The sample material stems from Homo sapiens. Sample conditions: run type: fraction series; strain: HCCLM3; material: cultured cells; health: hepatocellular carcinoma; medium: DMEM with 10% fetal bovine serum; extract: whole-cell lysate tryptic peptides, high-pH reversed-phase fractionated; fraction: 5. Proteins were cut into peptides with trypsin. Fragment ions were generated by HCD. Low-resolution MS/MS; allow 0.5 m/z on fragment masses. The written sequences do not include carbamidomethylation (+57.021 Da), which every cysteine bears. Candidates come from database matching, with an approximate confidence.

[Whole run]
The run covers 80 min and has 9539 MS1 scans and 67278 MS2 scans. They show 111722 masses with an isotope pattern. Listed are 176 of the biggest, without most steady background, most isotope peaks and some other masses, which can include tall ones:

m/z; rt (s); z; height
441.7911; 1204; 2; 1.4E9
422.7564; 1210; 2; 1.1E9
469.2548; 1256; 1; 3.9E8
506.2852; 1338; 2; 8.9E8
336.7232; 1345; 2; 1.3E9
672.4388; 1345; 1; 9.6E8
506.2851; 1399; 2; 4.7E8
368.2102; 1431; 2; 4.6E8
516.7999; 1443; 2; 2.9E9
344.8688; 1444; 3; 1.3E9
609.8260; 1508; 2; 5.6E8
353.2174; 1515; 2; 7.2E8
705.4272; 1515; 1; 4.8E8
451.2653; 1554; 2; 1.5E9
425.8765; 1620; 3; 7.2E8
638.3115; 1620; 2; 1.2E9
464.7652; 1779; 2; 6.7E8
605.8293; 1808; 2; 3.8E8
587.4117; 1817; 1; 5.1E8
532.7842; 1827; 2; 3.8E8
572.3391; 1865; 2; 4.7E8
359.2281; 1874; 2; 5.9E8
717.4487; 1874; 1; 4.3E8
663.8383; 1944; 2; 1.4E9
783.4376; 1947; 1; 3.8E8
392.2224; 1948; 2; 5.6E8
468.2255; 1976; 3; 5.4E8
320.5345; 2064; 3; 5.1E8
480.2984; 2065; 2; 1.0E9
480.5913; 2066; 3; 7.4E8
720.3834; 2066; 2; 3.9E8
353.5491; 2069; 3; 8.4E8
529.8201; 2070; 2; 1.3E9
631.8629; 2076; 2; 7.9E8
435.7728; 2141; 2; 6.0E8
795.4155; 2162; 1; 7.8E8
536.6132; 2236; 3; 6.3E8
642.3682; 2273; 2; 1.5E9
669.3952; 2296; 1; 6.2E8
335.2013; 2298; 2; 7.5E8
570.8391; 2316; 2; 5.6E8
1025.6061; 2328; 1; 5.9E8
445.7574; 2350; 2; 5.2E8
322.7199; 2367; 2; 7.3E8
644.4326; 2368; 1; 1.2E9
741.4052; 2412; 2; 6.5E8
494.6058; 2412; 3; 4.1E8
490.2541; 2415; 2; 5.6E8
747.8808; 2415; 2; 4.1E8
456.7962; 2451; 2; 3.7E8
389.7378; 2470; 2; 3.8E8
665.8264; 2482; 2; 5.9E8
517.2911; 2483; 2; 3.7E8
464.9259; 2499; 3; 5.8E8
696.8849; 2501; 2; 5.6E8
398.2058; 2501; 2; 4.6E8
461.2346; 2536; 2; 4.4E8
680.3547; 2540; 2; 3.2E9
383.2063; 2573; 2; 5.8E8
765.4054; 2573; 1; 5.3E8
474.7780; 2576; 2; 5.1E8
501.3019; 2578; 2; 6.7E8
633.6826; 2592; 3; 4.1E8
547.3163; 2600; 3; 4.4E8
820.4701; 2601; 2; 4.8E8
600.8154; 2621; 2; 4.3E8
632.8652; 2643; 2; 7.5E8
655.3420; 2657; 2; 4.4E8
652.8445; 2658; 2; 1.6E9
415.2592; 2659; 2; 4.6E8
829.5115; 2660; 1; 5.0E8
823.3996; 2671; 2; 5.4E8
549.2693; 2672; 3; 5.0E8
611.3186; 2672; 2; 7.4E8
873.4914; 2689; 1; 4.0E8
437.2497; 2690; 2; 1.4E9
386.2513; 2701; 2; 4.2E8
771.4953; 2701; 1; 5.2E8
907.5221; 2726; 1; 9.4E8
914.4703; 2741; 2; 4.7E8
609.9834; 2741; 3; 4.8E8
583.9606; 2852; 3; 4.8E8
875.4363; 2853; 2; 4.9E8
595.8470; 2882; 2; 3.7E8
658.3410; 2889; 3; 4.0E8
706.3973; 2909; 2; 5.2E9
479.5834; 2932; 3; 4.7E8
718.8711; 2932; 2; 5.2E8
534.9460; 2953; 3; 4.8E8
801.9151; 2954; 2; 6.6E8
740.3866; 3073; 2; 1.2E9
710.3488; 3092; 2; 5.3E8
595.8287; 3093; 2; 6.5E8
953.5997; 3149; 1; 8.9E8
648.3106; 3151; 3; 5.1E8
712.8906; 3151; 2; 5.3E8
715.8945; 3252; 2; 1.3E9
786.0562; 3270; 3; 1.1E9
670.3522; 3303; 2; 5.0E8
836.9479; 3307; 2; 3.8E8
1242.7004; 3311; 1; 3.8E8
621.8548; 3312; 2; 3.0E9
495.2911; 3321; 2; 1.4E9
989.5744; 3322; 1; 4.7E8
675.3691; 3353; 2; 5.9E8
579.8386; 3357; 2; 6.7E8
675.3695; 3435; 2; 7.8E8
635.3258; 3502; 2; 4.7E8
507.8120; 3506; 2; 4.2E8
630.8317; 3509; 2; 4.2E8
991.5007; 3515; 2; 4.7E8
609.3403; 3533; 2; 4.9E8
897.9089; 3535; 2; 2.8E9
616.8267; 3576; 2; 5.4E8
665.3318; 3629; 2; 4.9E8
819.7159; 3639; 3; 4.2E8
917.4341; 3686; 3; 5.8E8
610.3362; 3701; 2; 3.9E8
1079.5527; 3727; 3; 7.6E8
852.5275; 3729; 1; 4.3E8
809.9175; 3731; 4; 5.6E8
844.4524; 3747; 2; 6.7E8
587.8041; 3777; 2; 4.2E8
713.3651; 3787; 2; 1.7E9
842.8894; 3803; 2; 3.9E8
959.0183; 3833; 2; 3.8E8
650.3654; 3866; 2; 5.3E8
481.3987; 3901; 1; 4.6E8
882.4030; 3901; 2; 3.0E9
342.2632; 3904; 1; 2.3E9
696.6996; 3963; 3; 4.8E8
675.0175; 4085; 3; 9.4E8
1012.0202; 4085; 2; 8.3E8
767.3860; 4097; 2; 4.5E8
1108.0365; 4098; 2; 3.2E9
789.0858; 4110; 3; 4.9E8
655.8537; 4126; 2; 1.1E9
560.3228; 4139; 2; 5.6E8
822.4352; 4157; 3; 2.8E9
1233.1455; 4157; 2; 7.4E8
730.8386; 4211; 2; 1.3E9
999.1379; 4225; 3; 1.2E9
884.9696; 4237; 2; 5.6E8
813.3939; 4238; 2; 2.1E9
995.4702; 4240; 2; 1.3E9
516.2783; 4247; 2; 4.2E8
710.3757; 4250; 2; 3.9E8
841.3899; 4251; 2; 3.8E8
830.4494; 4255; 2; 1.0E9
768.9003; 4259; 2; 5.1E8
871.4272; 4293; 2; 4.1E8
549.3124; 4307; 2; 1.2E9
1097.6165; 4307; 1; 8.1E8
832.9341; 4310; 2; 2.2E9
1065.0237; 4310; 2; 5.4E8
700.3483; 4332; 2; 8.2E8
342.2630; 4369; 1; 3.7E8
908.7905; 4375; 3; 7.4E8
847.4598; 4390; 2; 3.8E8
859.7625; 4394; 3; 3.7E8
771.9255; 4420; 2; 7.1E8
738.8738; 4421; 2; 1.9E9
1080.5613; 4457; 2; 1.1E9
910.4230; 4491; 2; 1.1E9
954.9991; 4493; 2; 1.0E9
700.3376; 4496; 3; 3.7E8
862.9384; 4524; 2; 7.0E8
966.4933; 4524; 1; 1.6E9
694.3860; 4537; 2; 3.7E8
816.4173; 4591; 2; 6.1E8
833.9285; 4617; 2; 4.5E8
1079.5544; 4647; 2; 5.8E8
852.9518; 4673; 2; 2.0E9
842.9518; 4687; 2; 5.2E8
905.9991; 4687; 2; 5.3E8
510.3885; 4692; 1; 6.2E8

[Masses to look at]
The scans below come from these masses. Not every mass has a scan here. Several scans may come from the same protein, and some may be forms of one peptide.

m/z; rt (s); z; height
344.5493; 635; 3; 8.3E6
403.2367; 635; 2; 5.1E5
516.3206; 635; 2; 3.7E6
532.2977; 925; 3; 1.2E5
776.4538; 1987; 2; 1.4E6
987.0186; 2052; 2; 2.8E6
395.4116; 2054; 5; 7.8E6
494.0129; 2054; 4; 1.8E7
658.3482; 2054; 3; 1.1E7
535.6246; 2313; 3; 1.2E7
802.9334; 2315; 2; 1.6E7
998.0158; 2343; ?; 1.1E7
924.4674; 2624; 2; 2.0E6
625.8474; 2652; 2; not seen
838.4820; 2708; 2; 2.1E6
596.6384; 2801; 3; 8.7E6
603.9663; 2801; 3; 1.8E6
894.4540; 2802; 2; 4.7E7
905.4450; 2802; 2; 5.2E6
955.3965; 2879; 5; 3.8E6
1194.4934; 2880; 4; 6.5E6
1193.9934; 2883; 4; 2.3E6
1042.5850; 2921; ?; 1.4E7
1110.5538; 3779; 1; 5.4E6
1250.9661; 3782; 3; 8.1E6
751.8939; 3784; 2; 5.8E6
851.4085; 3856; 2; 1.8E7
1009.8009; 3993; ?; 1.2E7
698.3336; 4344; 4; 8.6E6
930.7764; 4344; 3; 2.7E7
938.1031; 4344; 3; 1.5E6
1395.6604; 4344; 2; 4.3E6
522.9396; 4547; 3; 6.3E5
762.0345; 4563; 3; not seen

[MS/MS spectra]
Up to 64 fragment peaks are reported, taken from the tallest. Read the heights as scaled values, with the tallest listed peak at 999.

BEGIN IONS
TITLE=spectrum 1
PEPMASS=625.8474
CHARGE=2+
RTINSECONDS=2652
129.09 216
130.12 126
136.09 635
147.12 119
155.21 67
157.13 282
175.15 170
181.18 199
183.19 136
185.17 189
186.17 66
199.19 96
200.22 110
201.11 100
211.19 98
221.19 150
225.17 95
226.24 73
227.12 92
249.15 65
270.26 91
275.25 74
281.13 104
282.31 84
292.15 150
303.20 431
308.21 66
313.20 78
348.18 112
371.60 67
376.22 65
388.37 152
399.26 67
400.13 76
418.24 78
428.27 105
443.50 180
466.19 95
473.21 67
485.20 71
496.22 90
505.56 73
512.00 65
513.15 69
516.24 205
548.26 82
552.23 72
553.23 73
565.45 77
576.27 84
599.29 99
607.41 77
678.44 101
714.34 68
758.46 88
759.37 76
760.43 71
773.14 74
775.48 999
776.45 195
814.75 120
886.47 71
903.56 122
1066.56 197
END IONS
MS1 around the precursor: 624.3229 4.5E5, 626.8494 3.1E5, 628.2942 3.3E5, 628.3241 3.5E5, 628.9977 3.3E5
Fragment assignments:
ion	m/z
y1 +R	175.15
y2 +K	303.20
y3 +D	418.24
y4 +F	565.45
y5 +L	678.44
y6 +P	775.48
y6++	388.37
y7 +Q	903.56
y8 +Y	1066.56
b2 +AL	185.17
b3 +Y	348.18
y4-NH3	548.26
y6-NH3	758.46
y7-NH3	886.47
a2 or y1-H2O	157.13
Imm-Y	136.09
y6 M+1	776.45
Hits:
  ALYQPLFDKR: 99%
From: Nucleosome assembly protein 1-like 4 (NAP1L4, Q99733)

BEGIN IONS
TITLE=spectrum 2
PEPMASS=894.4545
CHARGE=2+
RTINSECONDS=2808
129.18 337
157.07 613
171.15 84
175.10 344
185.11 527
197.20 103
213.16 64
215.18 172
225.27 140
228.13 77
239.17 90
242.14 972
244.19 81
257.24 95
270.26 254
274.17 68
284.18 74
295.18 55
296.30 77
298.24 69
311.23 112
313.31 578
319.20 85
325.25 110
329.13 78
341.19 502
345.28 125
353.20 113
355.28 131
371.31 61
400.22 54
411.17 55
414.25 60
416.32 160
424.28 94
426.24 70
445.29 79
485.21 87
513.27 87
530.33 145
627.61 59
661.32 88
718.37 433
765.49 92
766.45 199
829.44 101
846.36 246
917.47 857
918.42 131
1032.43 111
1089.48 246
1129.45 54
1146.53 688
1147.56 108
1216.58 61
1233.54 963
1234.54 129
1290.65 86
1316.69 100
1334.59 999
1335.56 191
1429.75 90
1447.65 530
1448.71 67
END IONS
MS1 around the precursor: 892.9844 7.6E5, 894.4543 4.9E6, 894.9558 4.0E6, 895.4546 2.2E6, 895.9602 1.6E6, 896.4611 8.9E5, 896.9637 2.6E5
Fragment assignments:
ion	m/z
y1 +R	175.10
y2 +V	274.17
y3 +A	345.28
y4 +A	416.32
y5 +N	530.33
y6 +M	661.32
y7 +G	718.37
y8 +Q	846.36
y9 +A	917.47
y10 +D	1032.43
y11 +G	1089.48
y12 +G	1146.53
y13 +S	1233.54
y14 +T	1334.59
y15 +L	1447.65
b2 +AI	185.11
b3 +G	242.14
b4 +V	341.19
y5-NH3	513.27
y8-NH3	829.44
y12-NH3	1129.45
y13-NH3	1216.58
y15-H2O	1429.75
a4	313.31
a5	426.24
a2 or y1-H2O	157.07
y9 M+1	918.42
y12 M+1	1147.56
y13 M+1	1234.54
y14 M+1	1335.56
y15 M+1	1448.71
Hits:
  AIGVLTSGGDAQGMNAAVR: 99%
From: ATP-dependent 6-phosphofructokinase, liver type (PFKL, P17858) (or a close relative)

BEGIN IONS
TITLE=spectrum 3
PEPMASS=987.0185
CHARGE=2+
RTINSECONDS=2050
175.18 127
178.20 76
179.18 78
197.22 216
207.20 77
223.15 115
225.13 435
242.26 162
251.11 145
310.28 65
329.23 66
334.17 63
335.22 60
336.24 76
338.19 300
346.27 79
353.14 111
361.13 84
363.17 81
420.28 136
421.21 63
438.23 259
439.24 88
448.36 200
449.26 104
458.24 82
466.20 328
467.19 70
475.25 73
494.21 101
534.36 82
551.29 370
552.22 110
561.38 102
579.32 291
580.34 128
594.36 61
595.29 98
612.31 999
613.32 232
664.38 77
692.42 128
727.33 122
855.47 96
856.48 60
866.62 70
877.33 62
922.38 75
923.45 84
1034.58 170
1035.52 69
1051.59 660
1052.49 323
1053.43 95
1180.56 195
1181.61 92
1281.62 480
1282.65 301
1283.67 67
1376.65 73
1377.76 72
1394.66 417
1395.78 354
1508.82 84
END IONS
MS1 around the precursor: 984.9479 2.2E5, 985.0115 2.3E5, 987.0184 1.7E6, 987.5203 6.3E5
Fragment assignments:
ion	m/z
y1 +R	175.18
y2 +W	361.13
y3 +N	475.25
y4 +H	612.31
y5 +D	727.33
y6 +K	855.47
y8 +PV	1051.59
y9 +E	1180.56
y10 +T	1281.62
y11 +L	1394.66
y14++ +SHL	866.62
b2 +LQ	242.26
b3 +S	329.23
b4 +H	466.20
b5 +L	579.32
b6 +L	692.42
b8 +TE	922.38
y3-NH3	458.24
y4-H2O	594.36
y4-NH3	595.29
y8-NH3	1034.58
y11-H2O	1376.65
b2-NH3	225.13
b4-H2O	448.36
b5-H2O	561.38
a4	438.23
a5	551.29
a6	664.38
b4 M+1	467.19
b5 M+1	580.34
y4 M+1	613.32
y6 M+1	856.48
y8-NH3 M+1	1035.52
y8 M+1	1052.49
y9 M+1	1181.61
y10 M+1	1282.65
y11 M+1	1395.78
Hits:
  LQSHLLTEPVKDHNWR: 99%
From: Tripartite motif-containing protein 16 (TRIM16, O95361)

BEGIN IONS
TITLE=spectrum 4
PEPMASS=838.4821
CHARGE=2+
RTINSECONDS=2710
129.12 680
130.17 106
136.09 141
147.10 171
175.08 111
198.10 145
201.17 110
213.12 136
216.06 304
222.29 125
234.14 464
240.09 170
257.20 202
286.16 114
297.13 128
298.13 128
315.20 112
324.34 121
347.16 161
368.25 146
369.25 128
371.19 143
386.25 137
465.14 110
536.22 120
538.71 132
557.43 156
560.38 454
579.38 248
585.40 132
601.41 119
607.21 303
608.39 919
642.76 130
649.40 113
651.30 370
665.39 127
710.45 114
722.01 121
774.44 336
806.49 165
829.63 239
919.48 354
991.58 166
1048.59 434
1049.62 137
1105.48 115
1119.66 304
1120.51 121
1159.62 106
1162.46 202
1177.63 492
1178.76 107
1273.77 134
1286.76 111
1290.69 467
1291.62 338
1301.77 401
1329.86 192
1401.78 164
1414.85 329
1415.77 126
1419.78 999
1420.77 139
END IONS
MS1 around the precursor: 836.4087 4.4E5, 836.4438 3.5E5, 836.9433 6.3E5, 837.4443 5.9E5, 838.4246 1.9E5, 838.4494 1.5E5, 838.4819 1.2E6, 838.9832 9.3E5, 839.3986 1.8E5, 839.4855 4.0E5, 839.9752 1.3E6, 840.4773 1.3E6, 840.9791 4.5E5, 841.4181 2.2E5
Fragment assignments: -
Hits: no reliable match

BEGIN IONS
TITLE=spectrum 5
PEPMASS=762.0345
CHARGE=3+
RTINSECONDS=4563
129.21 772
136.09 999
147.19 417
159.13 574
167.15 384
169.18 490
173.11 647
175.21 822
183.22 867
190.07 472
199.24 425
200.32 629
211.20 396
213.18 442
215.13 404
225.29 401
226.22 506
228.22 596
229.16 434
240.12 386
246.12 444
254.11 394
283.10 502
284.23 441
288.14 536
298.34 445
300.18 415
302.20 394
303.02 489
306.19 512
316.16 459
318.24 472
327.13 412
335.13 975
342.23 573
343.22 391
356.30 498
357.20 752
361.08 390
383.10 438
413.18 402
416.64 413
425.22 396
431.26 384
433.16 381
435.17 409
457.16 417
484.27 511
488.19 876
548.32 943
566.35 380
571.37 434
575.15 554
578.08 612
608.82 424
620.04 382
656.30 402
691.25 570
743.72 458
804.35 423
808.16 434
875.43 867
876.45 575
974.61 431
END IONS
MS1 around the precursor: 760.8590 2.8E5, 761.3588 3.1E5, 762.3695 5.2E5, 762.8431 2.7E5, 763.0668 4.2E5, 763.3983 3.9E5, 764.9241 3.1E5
Fragment assignments:
ion	m/z
y1 +R	175.21
y2 +C	335.13
y4 +QD	578.08
y5 +I	691.25
y6 +L	804.35
y7 +A	875.43
y8 +V	974.61
b12++	620.04
y7 M+1	876.45
Hits:
  TSQDFSSLTEAAAVALIQDCR isolated at M+1: 90%
From: GDP-D-glucose phosphorylase 1 (GDPGP1, Q6ZNW5)

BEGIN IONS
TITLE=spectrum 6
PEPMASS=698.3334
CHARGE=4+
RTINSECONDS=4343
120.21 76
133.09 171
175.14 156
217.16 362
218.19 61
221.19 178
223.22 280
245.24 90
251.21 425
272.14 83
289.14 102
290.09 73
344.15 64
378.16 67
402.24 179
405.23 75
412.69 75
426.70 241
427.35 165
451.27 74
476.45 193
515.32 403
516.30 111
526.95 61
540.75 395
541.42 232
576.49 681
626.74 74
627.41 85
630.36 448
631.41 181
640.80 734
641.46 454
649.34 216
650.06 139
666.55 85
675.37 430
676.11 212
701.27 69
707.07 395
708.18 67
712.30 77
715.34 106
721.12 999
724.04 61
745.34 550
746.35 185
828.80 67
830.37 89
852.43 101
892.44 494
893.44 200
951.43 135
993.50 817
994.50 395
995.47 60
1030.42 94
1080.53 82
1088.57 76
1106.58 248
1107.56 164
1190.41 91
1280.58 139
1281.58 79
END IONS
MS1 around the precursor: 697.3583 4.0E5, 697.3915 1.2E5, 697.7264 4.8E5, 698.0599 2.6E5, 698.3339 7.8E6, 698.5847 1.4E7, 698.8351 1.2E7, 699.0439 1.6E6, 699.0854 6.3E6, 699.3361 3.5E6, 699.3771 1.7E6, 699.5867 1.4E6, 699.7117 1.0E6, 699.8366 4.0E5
Fragment assignments:
ion	m/z
y1 +R	175.14
y2 +N	289.14
y3 +L	402.24
y4 +L	515.32
y5 +D	630.36
y6 +D	745.34
y7 +F	892.44
y8 +T	993.50
y9 +L	1106.58
y10++ +F	627.41
y11++ +P	676.11
b2 +HL	251.21
b4 +AE	451.27
b6 +YT	715.34
b7 +H	852.43
b7++	426.70
b8 +V	951.43
b8++	476.45
b9 +E	1080.53
b9++	540.75
b10++ +A	576.49
b11 +E	1280.58
b11++	640.80
y2-NH3	272.14
y9-H2O	1088.57
a2	223.22
b12++ or b18+++	721.12
Imm-F	120.21
y4 M+1	516.30
y5 M+1	631.41
y6 M+1	746.35
y7 M+1	893.44
y8 M+1	994.50
y9 M+1	1107.56
b11 M+1	1281.58
Hits:
  HLAEYTHVEAECPFLTFDDLLNR: 99%
From: Asparagine--tRNA ligase, cytoplasmic (NARS1, O43776)

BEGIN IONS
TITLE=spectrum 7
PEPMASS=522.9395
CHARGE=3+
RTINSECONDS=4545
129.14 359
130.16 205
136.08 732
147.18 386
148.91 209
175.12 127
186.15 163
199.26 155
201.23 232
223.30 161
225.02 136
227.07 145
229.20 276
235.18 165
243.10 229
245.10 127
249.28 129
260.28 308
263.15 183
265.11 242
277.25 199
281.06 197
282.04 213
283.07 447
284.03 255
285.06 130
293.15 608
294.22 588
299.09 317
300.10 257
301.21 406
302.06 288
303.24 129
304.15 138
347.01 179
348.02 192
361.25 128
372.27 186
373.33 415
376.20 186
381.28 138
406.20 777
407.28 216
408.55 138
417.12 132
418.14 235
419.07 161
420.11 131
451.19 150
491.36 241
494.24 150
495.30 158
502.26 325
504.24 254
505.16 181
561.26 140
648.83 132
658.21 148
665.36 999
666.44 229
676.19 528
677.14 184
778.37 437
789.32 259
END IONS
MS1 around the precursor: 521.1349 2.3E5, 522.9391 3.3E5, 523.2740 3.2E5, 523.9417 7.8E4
Fragment assignments:
ion	m/z
y1 +K	147.18
y2 +L	260.28
y3 +L	373.33
y4 +E	502.26
y5 +Y	665.36
y6 +L	778.37
b2 +GK	186.15
b3 +D	301.21
b5 +EM	561.26
b5++	281.06
b6 +D	676.19
b7 +L	789.32
y1-H2O	129.14
b3-H2O	283.07
y8++ or y12+++	504.24
Imm-Y	136.08
y5 M+1	666.44
b6 M+1	677.14
Hits:
  GKDEMDLLYELLK: 99%
From: Unconventional myosin-XVB (MYO15B, Q96JP2)

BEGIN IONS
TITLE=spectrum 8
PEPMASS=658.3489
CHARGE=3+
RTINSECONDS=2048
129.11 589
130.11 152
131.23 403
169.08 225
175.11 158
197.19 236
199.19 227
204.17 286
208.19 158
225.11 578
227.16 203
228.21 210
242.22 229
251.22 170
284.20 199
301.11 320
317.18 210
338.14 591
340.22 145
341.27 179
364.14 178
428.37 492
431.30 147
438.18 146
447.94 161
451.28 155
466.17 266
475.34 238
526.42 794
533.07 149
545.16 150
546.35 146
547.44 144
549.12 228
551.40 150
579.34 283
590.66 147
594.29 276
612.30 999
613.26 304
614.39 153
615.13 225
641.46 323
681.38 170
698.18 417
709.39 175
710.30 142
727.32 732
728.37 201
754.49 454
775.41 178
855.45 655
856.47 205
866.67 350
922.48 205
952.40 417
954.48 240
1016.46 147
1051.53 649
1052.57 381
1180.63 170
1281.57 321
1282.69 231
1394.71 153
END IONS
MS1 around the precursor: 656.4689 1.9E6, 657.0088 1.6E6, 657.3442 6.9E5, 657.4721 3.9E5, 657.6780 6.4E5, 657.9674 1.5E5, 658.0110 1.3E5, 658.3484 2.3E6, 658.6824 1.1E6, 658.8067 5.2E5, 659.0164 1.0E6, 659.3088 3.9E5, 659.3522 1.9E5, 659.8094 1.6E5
The same neutral mass as scan 3, in a different charge state and at about the same time. The peaks in common include scan 3's y4, y5, y6, y8, y9, y10, y11 and y14++.
Fragment assignments:
ion	m/z
y1 +R	175.11
y3 +NW	475.34
y4 +H	612.30
y5 +D	727.32
y5++	364.14
y6 +K	855.45
y7 +V	954.48
y8 +P	1051.53
y8++	526.42
y9 +E	1180.63
y9++	590.66
y10 +T	1281.57
y10++	641.46
y11 +L	1394.71
y11++	698.18
y12++ +L	754.49
y13+++ +H	549.12
y14++ +S	866.67
b2 +LQ	242.22
b4 +SH	466.17
b5 +L	579.34
b8 +LTE	922.48
b12++	681.38
y4-H2O	594.29
y5-H2O	709.39
b2-NH3	225.11
b7-H2O	775.41
a3	301.11
y6++ or y10+++	428.37
y4 M+1	613.26
y5 M+1	728.37
y6 M+1	856.47
y8 M+1	1052.57
y10 M+1	1282.69
Hits:
  LQSHLLTEPVKDHNWR: 99%
From: Tripartite motif-containing protein 16 (TRIM16, O95361)

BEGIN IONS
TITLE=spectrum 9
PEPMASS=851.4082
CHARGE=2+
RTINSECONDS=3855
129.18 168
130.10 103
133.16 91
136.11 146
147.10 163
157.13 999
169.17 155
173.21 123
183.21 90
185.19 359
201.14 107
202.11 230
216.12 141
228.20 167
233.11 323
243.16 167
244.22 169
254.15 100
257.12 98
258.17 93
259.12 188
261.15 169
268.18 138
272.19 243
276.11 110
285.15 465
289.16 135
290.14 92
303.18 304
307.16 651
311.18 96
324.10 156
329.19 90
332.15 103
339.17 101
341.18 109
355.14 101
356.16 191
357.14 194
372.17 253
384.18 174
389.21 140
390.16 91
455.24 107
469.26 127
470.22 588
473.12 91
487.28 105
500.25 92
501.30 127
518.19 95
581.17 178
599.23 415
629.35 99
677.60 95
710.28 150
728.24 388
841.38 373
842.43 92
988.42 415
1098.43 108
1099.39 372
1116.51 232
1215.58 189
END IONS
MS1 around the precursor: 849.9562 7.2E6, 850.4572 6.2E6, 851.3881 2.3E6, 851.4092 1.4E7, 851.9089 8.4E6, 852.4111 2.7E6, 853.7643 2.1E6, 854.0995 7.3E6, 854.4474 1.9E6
Fragment assignments:
ion	m/z
y1 +K	147.10
y2 +C	307.16
y3 +Y	470.22
y4 +E	599.23
y5 +E	728.24
y6 +L	841.38
y7 +F	988.42
y8 +Q	1116.51
y9 +V	1215.58
b2 +AI	185.19
b3 +S	272.19
b5 +NT	487.28
y1-H2O	129.18
y2-H2O	289.16
y5-H2O	710.28
b3-H2O	254.15
b5-H2O	469.26
a2	157.13
a3	244.22
Imm-Y	136.11
Hits:
  AISNTVQFLEEYCK: 99%
From: Tripartite motif-containing protein 16 (TRIM16, O95361) (or a close relative)

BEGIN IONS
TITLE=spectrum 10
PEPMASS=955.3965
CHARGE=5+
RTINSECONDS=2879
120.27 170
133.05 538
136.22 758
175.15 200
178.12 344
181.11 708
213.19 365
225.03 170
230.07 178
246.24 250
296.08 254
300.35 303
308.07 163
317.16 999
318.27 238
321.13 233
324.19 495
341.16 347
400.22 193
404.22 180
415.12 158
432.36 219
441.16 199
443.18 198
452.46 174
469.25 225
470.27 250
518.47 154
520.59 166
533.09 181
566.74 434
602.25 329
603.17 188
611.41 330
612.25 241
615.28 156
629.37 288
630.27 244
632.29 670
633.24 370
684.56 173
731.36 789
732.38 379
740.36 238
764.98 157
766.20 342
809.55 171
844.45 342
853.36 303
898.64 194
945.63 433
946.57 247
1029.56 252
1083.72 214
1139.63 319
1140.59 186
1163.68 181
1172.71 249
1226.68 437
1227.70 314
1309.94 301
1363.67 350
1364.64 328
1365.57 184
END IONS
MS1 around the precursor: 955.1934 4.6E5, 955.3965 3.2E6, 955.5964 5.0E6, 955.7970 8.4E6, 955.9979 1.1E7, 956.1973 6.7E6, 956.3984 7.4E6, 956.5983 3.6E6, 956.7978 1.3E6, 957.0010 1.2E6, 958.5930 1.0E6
Fragment assignments:
ion	m/z
y1 +R	175.15
y2 +A	246.24
y3 +A	317.16
y6 +SLD	632.29
y7 +V	731.36
y8 +I	844.45
y9 +T	945.63
y11 +GH	1139.63
y12 +S	1226.68
y13 +H	1363.67
y20++	1172.71
b2 +YC	324.19
b6	766.20
b7 +S	853.36
b11++	611.41
b13++ +FC	764.98
y4-NH3	415.12
y6-NH3	615.28
y20-H2O++	1163.68
a2	296.08
y7 M+1	732.38
y9 M+1	946.57
y11 M+1	1140.59
y12 M+1	1227.70
y13 M+1	1364.64
Hits:
  YCPAHHSPLSAFCCPDQQCICQDCCQEHSGHTIVSLDAAR: 99%
From: Tripartite motif-containing protein 16 (TRIM16, O95361)

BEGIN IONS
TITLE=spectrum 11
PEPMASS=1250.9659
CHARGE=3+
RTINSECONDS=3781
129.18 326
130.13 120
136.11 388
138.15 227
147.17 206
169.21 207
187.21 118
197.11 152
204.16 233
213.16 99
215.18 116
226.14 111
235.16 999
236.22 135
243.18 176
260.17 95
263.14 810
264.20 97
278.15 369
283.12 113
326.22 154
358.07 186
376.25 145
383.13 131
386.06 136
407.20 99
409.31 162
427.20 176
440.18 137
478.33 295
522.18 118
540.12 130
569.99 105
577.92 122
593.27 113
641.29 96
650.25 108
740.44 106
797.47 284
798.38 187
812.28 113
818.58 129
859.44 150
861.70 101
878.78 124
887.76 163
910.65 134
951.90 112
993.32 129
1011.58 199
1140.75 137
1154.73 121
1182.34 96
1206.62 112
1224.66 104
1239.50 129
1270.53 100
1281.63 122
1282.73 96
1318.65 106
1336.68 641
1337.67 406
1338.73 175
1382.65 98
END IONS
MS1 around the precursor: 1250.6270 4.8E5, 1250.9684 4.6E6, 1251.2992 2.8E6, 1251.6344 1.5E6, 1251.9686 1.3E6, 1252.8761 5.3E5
Fragment assignments:
ion	m/z
y1 +K	147.17
y2 +M	278.15
y4 +SI	478.33
y5 +D	593.27
y6 +F	740.44
y7 +G	797.47
y8 +I	910.65
y9 +T	1011.58
y10 +E	1140.75
y12 +PV	1336.68
y15++ +GNK	818.58
y22++	1224.66
b2 +YV	263.14
b3 +L	376.25
y1-H2O	129.18
y2-H2O	260.17
a2	235.16
Imm-Y	136.11
y7 M+1	798.38
y12 M+1	1337.67
Hits:
  YVLEDGPEEDRKEQIVTIGNKPVETIGFDSIMK isolated at M+1: 85%
From: Tubulin-specific chaperone E (TBCE, Q15813)

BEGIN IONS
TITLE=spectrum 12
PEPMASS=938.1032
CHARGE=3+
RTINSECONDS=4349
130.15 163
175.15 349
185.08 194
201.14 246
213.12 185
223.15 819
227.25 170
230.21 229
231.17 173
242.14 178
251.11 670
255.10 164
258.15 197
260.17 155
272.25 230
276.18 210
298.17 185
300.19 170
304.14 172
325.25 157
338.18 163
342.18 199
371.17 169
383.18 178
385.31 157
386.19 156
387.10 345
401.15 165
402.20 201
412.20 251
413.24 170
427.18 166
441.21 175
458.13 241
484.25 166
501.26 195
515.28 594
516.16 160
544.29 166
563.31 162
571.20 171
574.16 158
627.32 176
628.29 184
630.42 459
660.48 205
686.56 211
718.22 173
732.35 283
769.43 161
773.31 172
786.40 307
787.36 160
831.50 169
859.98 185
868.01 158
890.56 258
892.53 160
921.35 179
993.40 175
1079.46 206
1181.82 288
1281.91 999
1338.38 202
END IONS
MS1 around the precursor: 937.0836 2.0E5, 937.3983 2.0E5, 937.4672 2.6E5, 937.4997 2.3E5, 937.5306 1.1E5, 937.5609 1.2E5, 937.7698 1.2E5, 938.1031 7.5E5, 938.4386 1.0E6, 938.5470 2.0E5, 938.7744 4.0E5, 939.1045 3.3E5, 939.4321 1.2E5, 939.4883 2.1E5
Relative to scan 6, this peptide measures about 21.98 Da heavier. Shared peaks include that scan's b2, y1, y3, y4, y5, y8 and y10++.
Fragment assignments:
ion	m/z
y1 +R	175.15
y3 +LN	402.20
y4 +L	515.28
y4++	258.15
y5 +D	630.42
y8 +TFD	993.40
y10++ +FL	627.32
y13++ +E(na)CP	831.50
y19++	1181.82
y21++ +AE	1281.91
y22++ +L	1338.38
b2 +HL	251.11
b3-H2O	304.14
a2	223.15
y7 or y22+++	892.53
y4 M+1	516.16
Hits:
  HLAEYTHVEAECPFLTFDDLLNR and a sodium ion in place of a proton (+21.982 Da), position not fixed by the fragments: 90%
From: Asparagine--tRNA ligase, cytoplasmic (NARS1, O43776)

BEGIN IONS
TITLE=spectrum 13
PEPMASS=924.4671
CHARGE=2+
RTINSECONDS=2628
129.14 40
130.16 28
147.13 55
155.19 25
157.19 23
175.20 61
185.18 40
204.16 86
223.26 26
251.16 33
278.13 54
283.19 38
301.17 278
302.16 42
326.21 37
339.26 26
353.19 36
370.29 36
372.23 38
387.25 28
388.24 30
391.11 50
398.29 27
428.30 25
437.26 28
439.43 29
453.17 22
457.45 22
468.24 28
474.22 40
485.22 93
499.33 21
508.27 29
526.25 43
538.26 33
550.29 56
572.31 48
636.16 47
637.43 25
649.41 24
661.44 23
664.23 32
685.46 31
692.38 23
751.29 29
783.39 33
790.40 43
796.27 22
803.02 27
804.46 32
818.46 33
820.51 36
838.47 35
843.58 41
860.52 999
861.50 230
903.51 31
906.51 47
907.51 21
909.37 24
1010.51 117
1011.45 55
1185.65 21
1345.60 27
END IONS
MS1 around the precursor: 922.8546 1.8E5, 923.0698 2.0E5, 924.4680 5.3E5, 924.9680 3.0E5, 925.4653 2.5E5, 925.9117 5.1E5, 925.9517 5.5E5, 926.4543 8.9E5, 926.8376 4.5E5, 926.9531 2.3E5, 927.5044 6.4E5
Fragment assignments: -
Hits: no confident match

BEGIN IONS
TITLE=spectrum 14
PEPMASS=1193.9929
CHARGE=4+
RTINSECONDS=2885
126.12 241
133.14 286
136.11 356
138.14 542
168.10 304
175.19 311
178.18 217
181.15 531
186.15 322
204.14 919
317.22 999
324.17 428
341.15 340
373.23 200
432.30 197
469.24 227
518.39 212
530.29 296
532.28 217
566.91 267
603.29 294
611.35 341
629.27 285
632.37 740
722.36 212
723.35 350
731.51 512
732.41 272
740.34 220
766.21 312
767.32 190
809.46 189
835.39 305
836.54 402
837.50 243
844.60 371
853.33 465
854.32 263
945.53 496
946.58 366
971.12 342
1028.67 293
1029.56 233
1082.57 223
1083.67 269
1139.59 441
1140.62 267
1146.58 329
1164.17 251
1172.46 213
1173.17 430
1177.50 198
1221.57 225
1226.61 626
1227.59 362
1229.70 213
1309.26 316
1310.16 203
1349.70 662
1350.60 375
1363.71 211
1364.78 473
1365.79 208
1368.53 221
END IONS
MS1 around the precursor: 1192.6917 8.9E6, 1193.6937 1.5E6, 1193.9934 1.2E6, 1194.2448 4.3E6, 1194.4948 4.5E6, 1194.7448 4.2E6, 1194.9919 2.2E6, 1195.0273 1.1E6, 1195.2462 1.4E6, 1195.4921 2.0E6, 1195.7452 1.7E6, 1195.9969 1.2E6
Same neutral mass as scan 10, in a different charge state and at about the same time. The peaks in common include scan 10's y6, y7, y8, y9, y11, y12, y13 and y20++.
Fragment assignments:
ion	m/z
y1 +R	175.19
y3 +AA	317.22
y4 +D	432.30
y6 +SL	632.37
y7 +V	731.51
y8 +I	844.60
y9 +T	945.53
y10 +H	1082.57
y11 +G	1139.59
y12 +S	1226.61
y13 +H	1363.71
y17++	971.12
y18++ +D	1028.67
y20++ +CQ	1172.46
y22++ +CI	1309.26
b2 +YC	324.17
b5 +PAH	629.27
b6 +H	766.21
b7 +S	853.33
b9++ +PL	532.28
b11 +SA	1221.57
b12 +F	1368.53
b7-H2O	835.39
b11++ or b5-H2O	611.35
Imm-Y	136.11
y7 M+1	732.41
b6 M+1	767.32
b7 M+1	854.32
y9 M+1	946.58
y11 M+1	1140.62
y12 M+1	1227.59
Hits:
  YCPAHHSPLSAFCCPDQQCICQDCCQEHSGHTIVSLDAAR: 99%
From: Tripartite motif-containing protein 16 (TRIM16, O95361)

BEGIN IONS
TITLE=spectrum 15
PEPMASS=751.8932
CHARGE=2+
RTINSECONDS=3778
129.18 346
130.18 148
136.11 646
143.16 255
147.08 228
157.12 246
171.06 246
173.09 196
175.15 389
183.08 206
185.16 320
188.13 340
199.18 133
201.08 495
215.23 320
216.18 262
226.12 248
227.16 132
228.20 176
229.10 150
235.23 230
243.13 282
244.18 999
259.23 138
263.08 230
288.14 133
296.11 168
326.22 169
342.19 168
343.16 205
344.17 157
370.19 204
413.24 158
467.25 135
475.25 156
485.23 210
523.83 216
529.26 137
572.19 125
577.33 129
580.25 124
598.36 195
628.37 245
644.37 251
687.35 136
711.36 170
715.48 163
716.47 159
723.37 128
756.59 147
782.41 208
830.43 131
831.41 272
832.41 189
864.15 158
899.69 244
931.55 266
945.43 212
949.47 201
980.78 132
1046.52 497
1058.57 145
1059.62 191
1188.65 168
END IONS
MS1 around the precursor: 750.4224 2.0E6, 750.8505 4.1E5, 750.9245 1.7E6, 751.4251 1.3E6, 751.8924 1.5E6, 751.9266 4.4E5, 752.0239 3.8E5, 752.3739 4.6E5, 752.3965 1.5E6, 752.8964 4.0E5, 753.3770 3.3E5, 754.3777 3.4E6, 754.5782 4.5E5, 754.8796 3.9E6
Fragment assignments:
ion	m/z
y1 +K	147.08
y2 +P	244.18
y3 +V	343.16
y5 +AY	577.33
y9	1046.52
y9++	523.83
y12++ +PSG	644.37
y1-H2O	129.18
y2-H2O	226.12
y3-NH3	326.22
b2-NH3	199.18
b3-NH3	296.11
a2	188.13
Imm-Y	136.11
Hits:
  NTPSGQDLLAYVPK: 90%
From: Unconventional myosin-XVB (MYO15B, Q96JP2)

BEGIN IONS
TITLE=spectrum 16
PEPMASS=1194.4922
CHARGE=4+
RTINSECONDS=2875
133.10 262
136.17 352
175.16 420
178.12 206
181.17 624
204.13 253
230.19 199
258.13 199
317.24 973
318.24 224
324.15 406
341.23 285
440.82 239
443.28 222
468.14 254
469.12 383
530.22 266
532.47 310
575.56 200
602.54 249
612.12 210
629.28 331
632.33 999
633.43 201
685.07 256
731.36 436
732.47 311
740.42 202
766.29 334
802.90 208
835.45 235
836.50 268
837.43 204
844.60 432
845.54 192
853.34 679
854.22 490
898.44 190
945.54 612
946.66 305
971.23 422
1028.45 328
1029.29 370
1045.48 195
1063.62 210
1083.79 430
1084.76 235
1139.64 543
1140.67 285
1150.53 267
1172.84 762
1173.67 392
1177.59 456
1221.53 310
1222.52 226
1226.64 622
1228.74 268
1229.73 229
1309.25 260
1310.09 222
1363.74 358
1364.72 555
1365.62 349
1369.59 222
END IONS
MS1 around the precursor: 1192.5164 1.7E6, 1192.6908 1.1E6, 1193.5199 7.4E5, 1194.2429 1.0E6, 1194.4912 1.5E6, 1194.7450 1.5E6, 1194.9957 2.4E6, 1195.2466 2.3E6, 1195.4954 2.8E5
Fragment assignments:
ion	m/z
y1 +R	175.16
y3 +AA	317.24
y6 +SLD	632.33
y7 +V	731.36
y8 +I	844.60
y9 +T	945.54
y11 +GH	1139.64
y12 +S	1226.64
y13 +H	1363.74
y20++	1172.84
y22++ +CI	1309.25
y26+++	1029.29
b2 +YC	324.15
b5 +PAH	629.28
b6 +H	766.29
b7 +S	853.34
b9 +PL	1063.62
b9++	532.47
b10 +S	1150.53
b11 +A	1221.53
b12++ +F	685.07
b7-H2O	835.45
b9-H2O	1045.48
Imm-Y	136.17
y6 M+1	633.43
y8 M+1	845.54
y9 M+1	946.66
y11 M+1	1140.67
b11 M+1	1222.52
Hits:
  YCPAHHSPLSAFCCPDQQCICQDCCQEHSGHTIVSLDAAR isolated at M+2: 30%
  YCPAHHSPLSAFCCPDQQCICQ(deam)DCCQEHSGHTIVSLDAAR isolated at M+1: 25%
  YCPAHHSPLSAFCCPDQQ(deam)CICQDCCQEHSGHTIVSLDAAR isolated at M+1: 15%
  YCPAHHSPLSAFCCPDQ(deam)QCICQDCCQEHSGHTIVSLDAAR isolated at M+1: 15%
From: Tripartite motif-containing protein 16 (TRIM16, O95361)

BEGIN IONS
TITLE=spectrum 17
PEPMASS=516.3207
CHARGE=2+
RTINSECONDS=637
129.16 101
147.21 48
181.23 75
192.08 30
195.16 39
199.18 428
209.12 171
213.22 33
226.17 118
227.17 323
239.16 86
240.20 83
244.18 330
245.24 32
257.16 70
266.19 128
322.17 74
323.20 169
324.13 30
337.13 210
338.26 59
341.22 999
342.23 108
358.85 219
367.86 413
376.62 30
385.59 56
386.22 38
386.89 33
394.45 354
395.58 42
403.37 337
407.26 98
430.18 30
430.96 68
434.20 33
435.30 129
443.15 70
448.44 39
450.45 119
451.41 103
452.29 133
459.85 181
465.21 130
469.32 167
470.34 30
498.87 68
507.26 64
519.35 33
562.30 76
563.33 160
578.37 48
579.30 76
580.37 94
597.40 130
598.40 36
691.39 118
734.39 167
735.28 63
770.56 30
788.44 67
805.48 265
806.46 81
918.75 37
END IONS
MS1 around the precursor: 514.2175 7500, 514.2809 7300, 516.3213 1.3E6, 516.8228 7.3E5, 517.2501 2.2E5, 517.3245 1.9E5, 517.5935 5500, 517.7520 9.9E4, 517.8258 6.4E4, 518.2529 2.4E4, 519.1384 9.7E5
Fragment assignments:
ion	m/z
y1 +K	147.21
y2 +P	244.18
y3 +P	341.22
y4 +K	469.32
y5 +Q	597.40
y6 +H	734.39
y6++	367.86
y7 +A	805.48
y7++	403.37
y8++ +L	459.85
b2 +LL	227.17
b4 +AH	435.30
b5 +Q	563.33
b6 +K	691.39
y1-H2O	129.16
y2-H2O	226.17
y3-H2O	323.20
y4-NH3	452.29
y5-NH3	580.37
b2-H2O	209.12
b7-H2O	770.56
a2	199.18
a4	407.26
y4 M+1	470.34
y5 M+1	598.40
y6 M+1	735.28
y7 M+1	806.46
Hits:
  LLAHQKPPK: 99%
From: ATP-dependent 6-phosphofructokinase, liver type (PFKL, P17858)

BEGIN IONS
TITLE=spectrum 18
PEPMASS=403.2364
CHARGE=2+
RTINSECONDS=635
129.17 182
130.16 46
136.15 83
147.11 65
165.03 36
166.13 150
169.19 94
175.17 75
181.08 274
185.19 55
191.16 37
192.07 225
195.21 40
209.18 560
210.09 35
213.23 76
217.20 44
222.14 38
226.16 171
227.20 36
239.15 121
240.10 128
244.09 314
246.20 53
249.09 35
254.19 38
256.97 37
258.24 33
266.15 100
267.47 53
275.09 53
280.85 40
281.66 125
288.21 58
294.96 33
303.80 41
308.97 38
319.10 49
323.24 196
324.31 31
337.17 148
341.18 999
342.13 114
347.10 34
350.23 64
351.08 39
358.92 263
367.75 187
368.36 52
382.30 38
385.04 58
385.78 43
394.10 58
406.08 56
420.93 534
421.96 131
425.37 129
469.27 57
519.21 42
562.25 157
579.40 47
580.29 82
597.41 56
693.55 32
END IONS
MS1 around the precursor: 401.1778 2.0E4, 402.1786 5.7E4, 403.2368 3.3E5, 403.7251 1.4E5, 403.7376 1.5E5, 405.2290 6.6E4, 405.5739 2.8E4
Against scan 17, the neutral mass is about 226.17 Da lighter. The two peak together, so the shorter may have broken off the longer in the ion source. Recurring here: that scan's y1, y2, y3, y4, y5 and y6++. Shifted by that mass: that scan's b4 to 209.18 (b2 here), b5 to 337.17 (b3 here).
Fragment assignments:
ion	m/z
y1 +K	147.11
y2 +P	244.09
y3 +P	341.18
y4 +K	469.27
y5 +Q	597.41
y6++ +H	367.75
b2 +AH	209.18
b3 +Q	337.17
b5 +KP	562.25
b5++	281.66
y1-H2O	129.17
y2-H2O	226.16
y3-H2O	323.24
y5-NH3	580.29
b2-H2O	191.16
b2-NH3	192.07
b3-H2O	319.10
a2	181.08
Hits:
  AHQKPPK: 99%
From: ATP-dependent 6-phosphofructokinase, liver type (PFKL, P17858)

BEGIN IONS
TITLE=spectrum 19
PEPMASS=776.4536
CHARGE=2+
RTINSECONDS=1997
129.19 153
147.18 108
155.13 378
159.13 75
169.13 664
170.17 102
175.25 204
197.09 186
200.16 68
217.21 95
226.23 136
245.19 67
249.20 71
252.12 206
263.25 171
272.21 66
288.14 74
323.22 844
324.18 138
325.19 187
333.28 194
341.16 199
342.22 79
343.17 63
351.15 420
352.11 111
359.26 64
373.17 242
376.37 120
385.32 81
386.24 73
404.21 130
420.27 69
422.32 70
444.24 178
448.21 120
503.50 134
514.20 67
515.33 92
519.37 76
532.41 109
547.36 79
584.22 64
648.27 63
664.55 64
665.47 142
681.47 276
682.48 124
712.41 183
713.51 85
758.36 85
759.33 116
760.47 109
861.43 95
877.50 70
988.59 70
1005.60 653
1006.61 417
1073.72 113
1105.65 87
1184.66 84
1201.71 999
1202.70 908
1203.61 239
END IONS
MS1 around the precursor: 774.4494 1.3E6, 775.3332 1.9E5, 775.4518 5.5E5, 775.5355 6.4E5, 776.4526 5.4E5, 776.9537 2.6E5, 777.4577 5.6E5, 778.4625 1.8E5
Fragment assignments:
ion	m/z
y1 +K	147.18
y3 +PP	341.16
y5 +SR	584.22
y6 +P	681.47
y9 +PVQ	1005.60
y9++	503.50
y11 +PV	1201.71
b2 +PG	155.13
b3 +P	252.12
b4 +V	351.15
b5 +P	448.21
b6 +V	547.36
y1-H2O	129.19
y2-H2O	226.23
y9-NH3	988.59
y11-NH3	1184.66
b4-H2O	333.28
a5	420.27
a6	519.37
y3-H2O or a4	323.22
b4 M+1	352.11
y6 M+1	682.48
y9 M+1	1006.61
y11 M+1	1202.70
Hits:
  PGPVPVPVQPSRPPK: 99%
From: Unconventional myosin-XVB (MYO15B, Q96JP2)

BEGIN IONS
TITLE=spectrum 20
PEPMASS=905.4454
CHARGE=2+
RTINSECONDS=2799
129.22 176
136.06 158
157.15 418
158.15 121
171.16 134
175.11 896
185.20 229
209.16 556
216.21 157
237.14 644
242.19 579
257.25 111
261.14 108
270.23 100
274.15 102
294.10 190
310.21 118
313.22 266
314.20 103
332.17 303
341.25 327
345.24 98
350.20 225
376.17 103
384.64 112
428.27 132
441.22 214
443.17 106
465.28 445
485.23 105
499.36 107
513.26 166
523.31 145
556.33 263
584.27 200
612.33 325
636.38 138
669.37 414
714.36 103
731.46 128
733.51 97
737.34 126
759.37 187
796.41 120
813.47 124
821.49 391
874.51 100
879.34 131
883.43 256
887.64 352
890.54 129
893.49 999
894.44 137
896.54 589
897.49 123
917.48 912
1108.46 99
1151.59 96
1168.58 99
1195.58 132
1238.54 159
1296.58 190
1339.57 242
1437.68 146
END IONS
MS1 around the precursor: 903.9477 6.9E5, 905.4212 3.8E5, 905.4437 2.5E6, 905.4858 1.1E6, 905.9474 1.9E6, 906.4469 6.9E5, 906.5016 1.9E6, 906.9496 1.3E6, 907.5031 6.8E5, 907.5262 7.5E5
Against scan 2, the neutral mass is about 21.98 Da heavier. Shared peaks include scan 2's b2, b3, b4, y1, y2, y3 and y9. Shifted by that mass: that scan's y12 to 1168.58.
Fragment assignments:
ion	m/z
y1 +R	175.11
y2 +V	274.15
y3 +A	345.24
y9	917.48
y11++ +GD(na)	556.33
y12 +G	1168.58
y17++	813.47
b2 +AI	185.20
b3 +G	242.19
b4 +V	341.25
b10	893.49
y5-NH3	513.26
y13-NH3	1238.54
y14-NH3	1339.57
a4	313.22
a16	1437.68
a2 or y1-H2O	157.15
prec-H2O++	896.54
b10 M+1	894.44
Hits:
  AIGVLTSGGDAQGMNAAVR with a sodium ion in place of a proton (+21.982 Da) (unlocalised): 90%
From: ATP-dependent 6-phosphofructokinase, liver type (PFKL, P17858) (or a close relative)

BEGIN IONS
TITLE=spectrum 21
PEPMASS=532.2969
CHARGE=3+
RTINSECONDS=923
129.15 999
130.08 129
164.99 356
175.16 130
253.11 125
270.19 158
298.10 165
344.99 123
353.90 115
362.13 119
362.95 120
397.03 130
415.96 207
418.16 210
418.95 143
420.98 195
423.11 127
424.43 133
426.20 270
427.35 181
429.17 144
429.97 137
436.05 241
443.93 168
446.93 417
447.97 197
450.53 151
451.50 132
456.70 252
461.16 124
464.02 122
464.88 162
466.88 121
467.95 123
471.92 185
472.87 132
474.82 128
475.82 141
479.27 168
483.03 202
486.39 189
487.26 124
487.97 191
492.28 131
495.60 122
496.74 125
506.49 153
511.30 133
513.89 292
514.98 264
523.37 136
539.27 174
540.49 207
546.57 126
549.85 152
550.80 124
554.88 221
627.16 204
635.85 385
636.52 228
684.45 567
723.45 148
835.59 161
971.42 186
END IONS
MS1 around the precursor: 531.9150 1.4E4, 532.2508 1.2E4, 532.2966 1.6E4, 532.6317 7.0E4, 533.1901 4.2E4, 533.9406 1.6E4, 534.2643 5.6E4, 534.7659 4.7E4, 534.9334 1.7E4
Fragment assignments:
ion	m/z
y4	511.30
y7 +PQV	835.59
y7++	418.16
y12++	635.85
y13++ +P	684.45
b5	479.27
b9++	429.17
y1-H2O	129.15
Hits:
  VKPPGGHSPQVNHLK: 99%
From: Zinc finger protein 592 (ZNF592, Q92610)

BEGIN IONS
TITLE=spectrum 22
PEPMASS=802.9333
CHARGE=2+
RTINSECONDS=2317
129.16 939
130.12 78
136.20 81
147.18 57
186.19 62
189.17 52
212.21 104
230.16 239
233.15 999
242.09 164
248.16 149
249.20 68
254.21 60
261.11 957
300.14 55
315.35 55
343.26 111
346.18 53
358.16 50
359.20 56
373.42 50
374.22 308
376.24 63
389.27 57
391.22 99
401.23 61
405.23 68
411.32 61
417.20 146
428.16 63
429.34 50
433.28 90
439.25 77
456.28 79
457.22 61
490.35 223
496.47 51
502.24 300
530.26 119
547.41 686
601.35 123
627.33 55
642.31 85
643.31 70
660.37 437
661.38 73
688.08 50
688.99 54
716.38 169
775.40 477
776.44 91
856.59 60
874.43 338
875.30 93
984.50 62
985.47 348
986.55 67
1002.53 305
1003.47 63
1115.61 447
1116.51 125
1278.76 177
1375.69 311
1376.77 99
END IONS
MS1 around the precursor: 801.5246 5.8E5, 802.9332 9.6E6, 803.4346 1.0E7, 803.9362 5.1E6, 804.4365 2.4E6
Fragment assignments:
ion	m/z
y1 +K	147.18
y2 +T	248.16
y3 +Q	376.24
y4 +G	433.28
y6 +GG	547.41
y7 +I	660.37
y8 +D	775.40
y9 +V	874.43
y10 +Q	1002.53
y10++	502.24
y11 +I	1115.61
y12 +Y	1278.76
y13 +P	1375.69
b2 +TK	230.16
y1-H2O	129.16
y3-H2O	358.16
y3-NH3	359.20
y6-NH3	530.26
y7-H2O	642.31
y9-H2O	856.59
y10-H2O	984.50
y10-NH3	985.47
b2-H2O	212.21
y5 or b4	490.35
Imm-Y	136.20
y7 M+1	661.38
y8 M+1	776.44
y9 M+1	875.30
y10-NH3 M+1	986.55
y10 M+1	1003.47
y11 M+1	1116.51
y13 M+1	1376.77
Hits:
  TKPYIQVDIGGGQTK: 99%
From: Endoplasmic reticulum chaperone BiP (HSPA5, P11021)

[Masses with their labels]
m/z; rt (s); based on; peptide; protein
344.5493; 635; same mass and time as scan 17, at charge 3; LLAHQKPPK; PFKL
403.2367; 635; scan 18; AHQKPPK; PFKL
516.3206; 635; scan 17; LLAHQKPPK; PFKL
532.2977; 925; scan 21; VKPPGGHSPQVNHLK; ZNF592
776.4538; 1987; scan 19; PGPVPVPVQPSRPPK; MYO15B
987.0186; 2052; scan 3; LQSHLLTEPVKDHNWR; TRIM16
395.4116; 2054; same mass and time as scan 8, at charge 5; LQSHLLTEPVKDHNWR; TRIM16
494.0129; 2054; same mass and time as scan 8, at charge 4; LQSHLLTEPVKDHNWR; TRIM16
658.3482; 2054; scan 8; LQSHLLTEPVKDHNWR; TRIM16
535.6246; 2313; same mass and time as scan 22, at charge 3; TKPYIQVDIGGGQTK; HSPA5
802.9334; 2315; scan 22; TKPYIQVDIGGGQTK; HSPA5
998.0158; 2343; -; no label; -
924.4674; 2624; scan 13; no label; -
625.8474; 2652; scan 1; ALYQPLFDKR; NAP1L4
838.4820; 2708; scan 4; no label; -
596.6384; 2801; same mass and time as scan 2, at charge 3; AIGVLTSGGDAQGMNAAVR; PFKL (or a close relative)
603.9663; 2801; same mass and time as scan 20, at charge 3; AIGVLTSGGDAQGMNAAVR with a sodium ion in place of a proton (+21.982 Da); the site is not settled; PFKL (or a close relative)
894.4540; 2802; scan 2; AIGVLTSGGDAQGMNAAVR; PFKL (or a close relative)
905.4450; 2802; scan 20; AIGVLTSGGDAQGMNAAVR and a sodium ion in place of a proton (+21.982 Da), position not fixed by the fragments; PFKL (or a close relative)
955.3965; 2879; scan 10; YCPAHHSPLSAFCCPDQQCICQDCCQEHSGHTIVSLDAAR; TRIM16
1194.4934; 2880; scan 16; YCPAHHSPLSAFCCPDQQCICQDCCQEHSGHTIVSLDAAR isolated at M+2 (uncertain); TRIM16
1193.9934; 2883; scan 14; YCPAHHSPLSAFCCPDQQCICQDCCQEHSGHTIVSLDAAR; TRIM16
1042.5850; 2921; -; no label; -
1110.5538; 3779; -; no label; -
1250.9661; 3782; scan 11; YVLEDGPEEDRKEQIVTIGNKPVETIGFDSIMK isolated at M+1; TBCE
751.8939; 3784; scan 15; NTPSGQDLLAYVPK; MYO15B
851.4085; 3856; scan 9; AISNTVQFLEEYCK; TRIM16 (or a close relative)
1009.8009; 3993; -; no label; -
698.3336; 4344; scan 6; HLAEYTHVEAECPFLTFDDLLNR; NARS1
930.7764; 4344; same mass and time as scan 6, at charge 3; HLAEYTHVEAECPFLTFDDLLNR; NARS1
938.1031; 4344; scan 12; HLAEYTHVEAECPFLTFDDLLNR + a sodium ion in place of a proton (+21.982 Da) (site open); NARS1
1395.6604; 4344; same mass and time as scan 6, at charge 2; HLAEYTHVEAECPFLTFDDLLNR; NARS1
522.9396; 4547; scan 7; GKDEMDLLYELLK; MYO15B
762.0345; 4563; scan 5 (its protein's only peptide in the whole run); TSQDFSSLTEAAAVALIQDCR isolated at M+1; GDPGP1 (rests on one peptide)

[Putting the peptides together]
- Scans 2, 17, 18 and 20: 3 peptides of ATP-dependent 6-phosphofructokinase, liver type (PFKL, P17858). These scans cover residues 17-35 and 387-395 of its 780 residues. 1 of the peptides could also come from a close relative.
- Scans 3, 8, 9, 10, 14 and 16: 3 peptides of Tripartite motif-containing protein 16 (TRIM16, O95361). These scans cover residues 114-169 and 274-287 of its 564 residues. 1 of the peptides could also come from a close relative.
- Scans 7, 15 and 19: 3 peptides of Unconventional myosin-XVB (MYO15B, Q96JP2). These scans cover residues 2158-2172, 2682-2694 and 2931-2944 of its 3096 residues.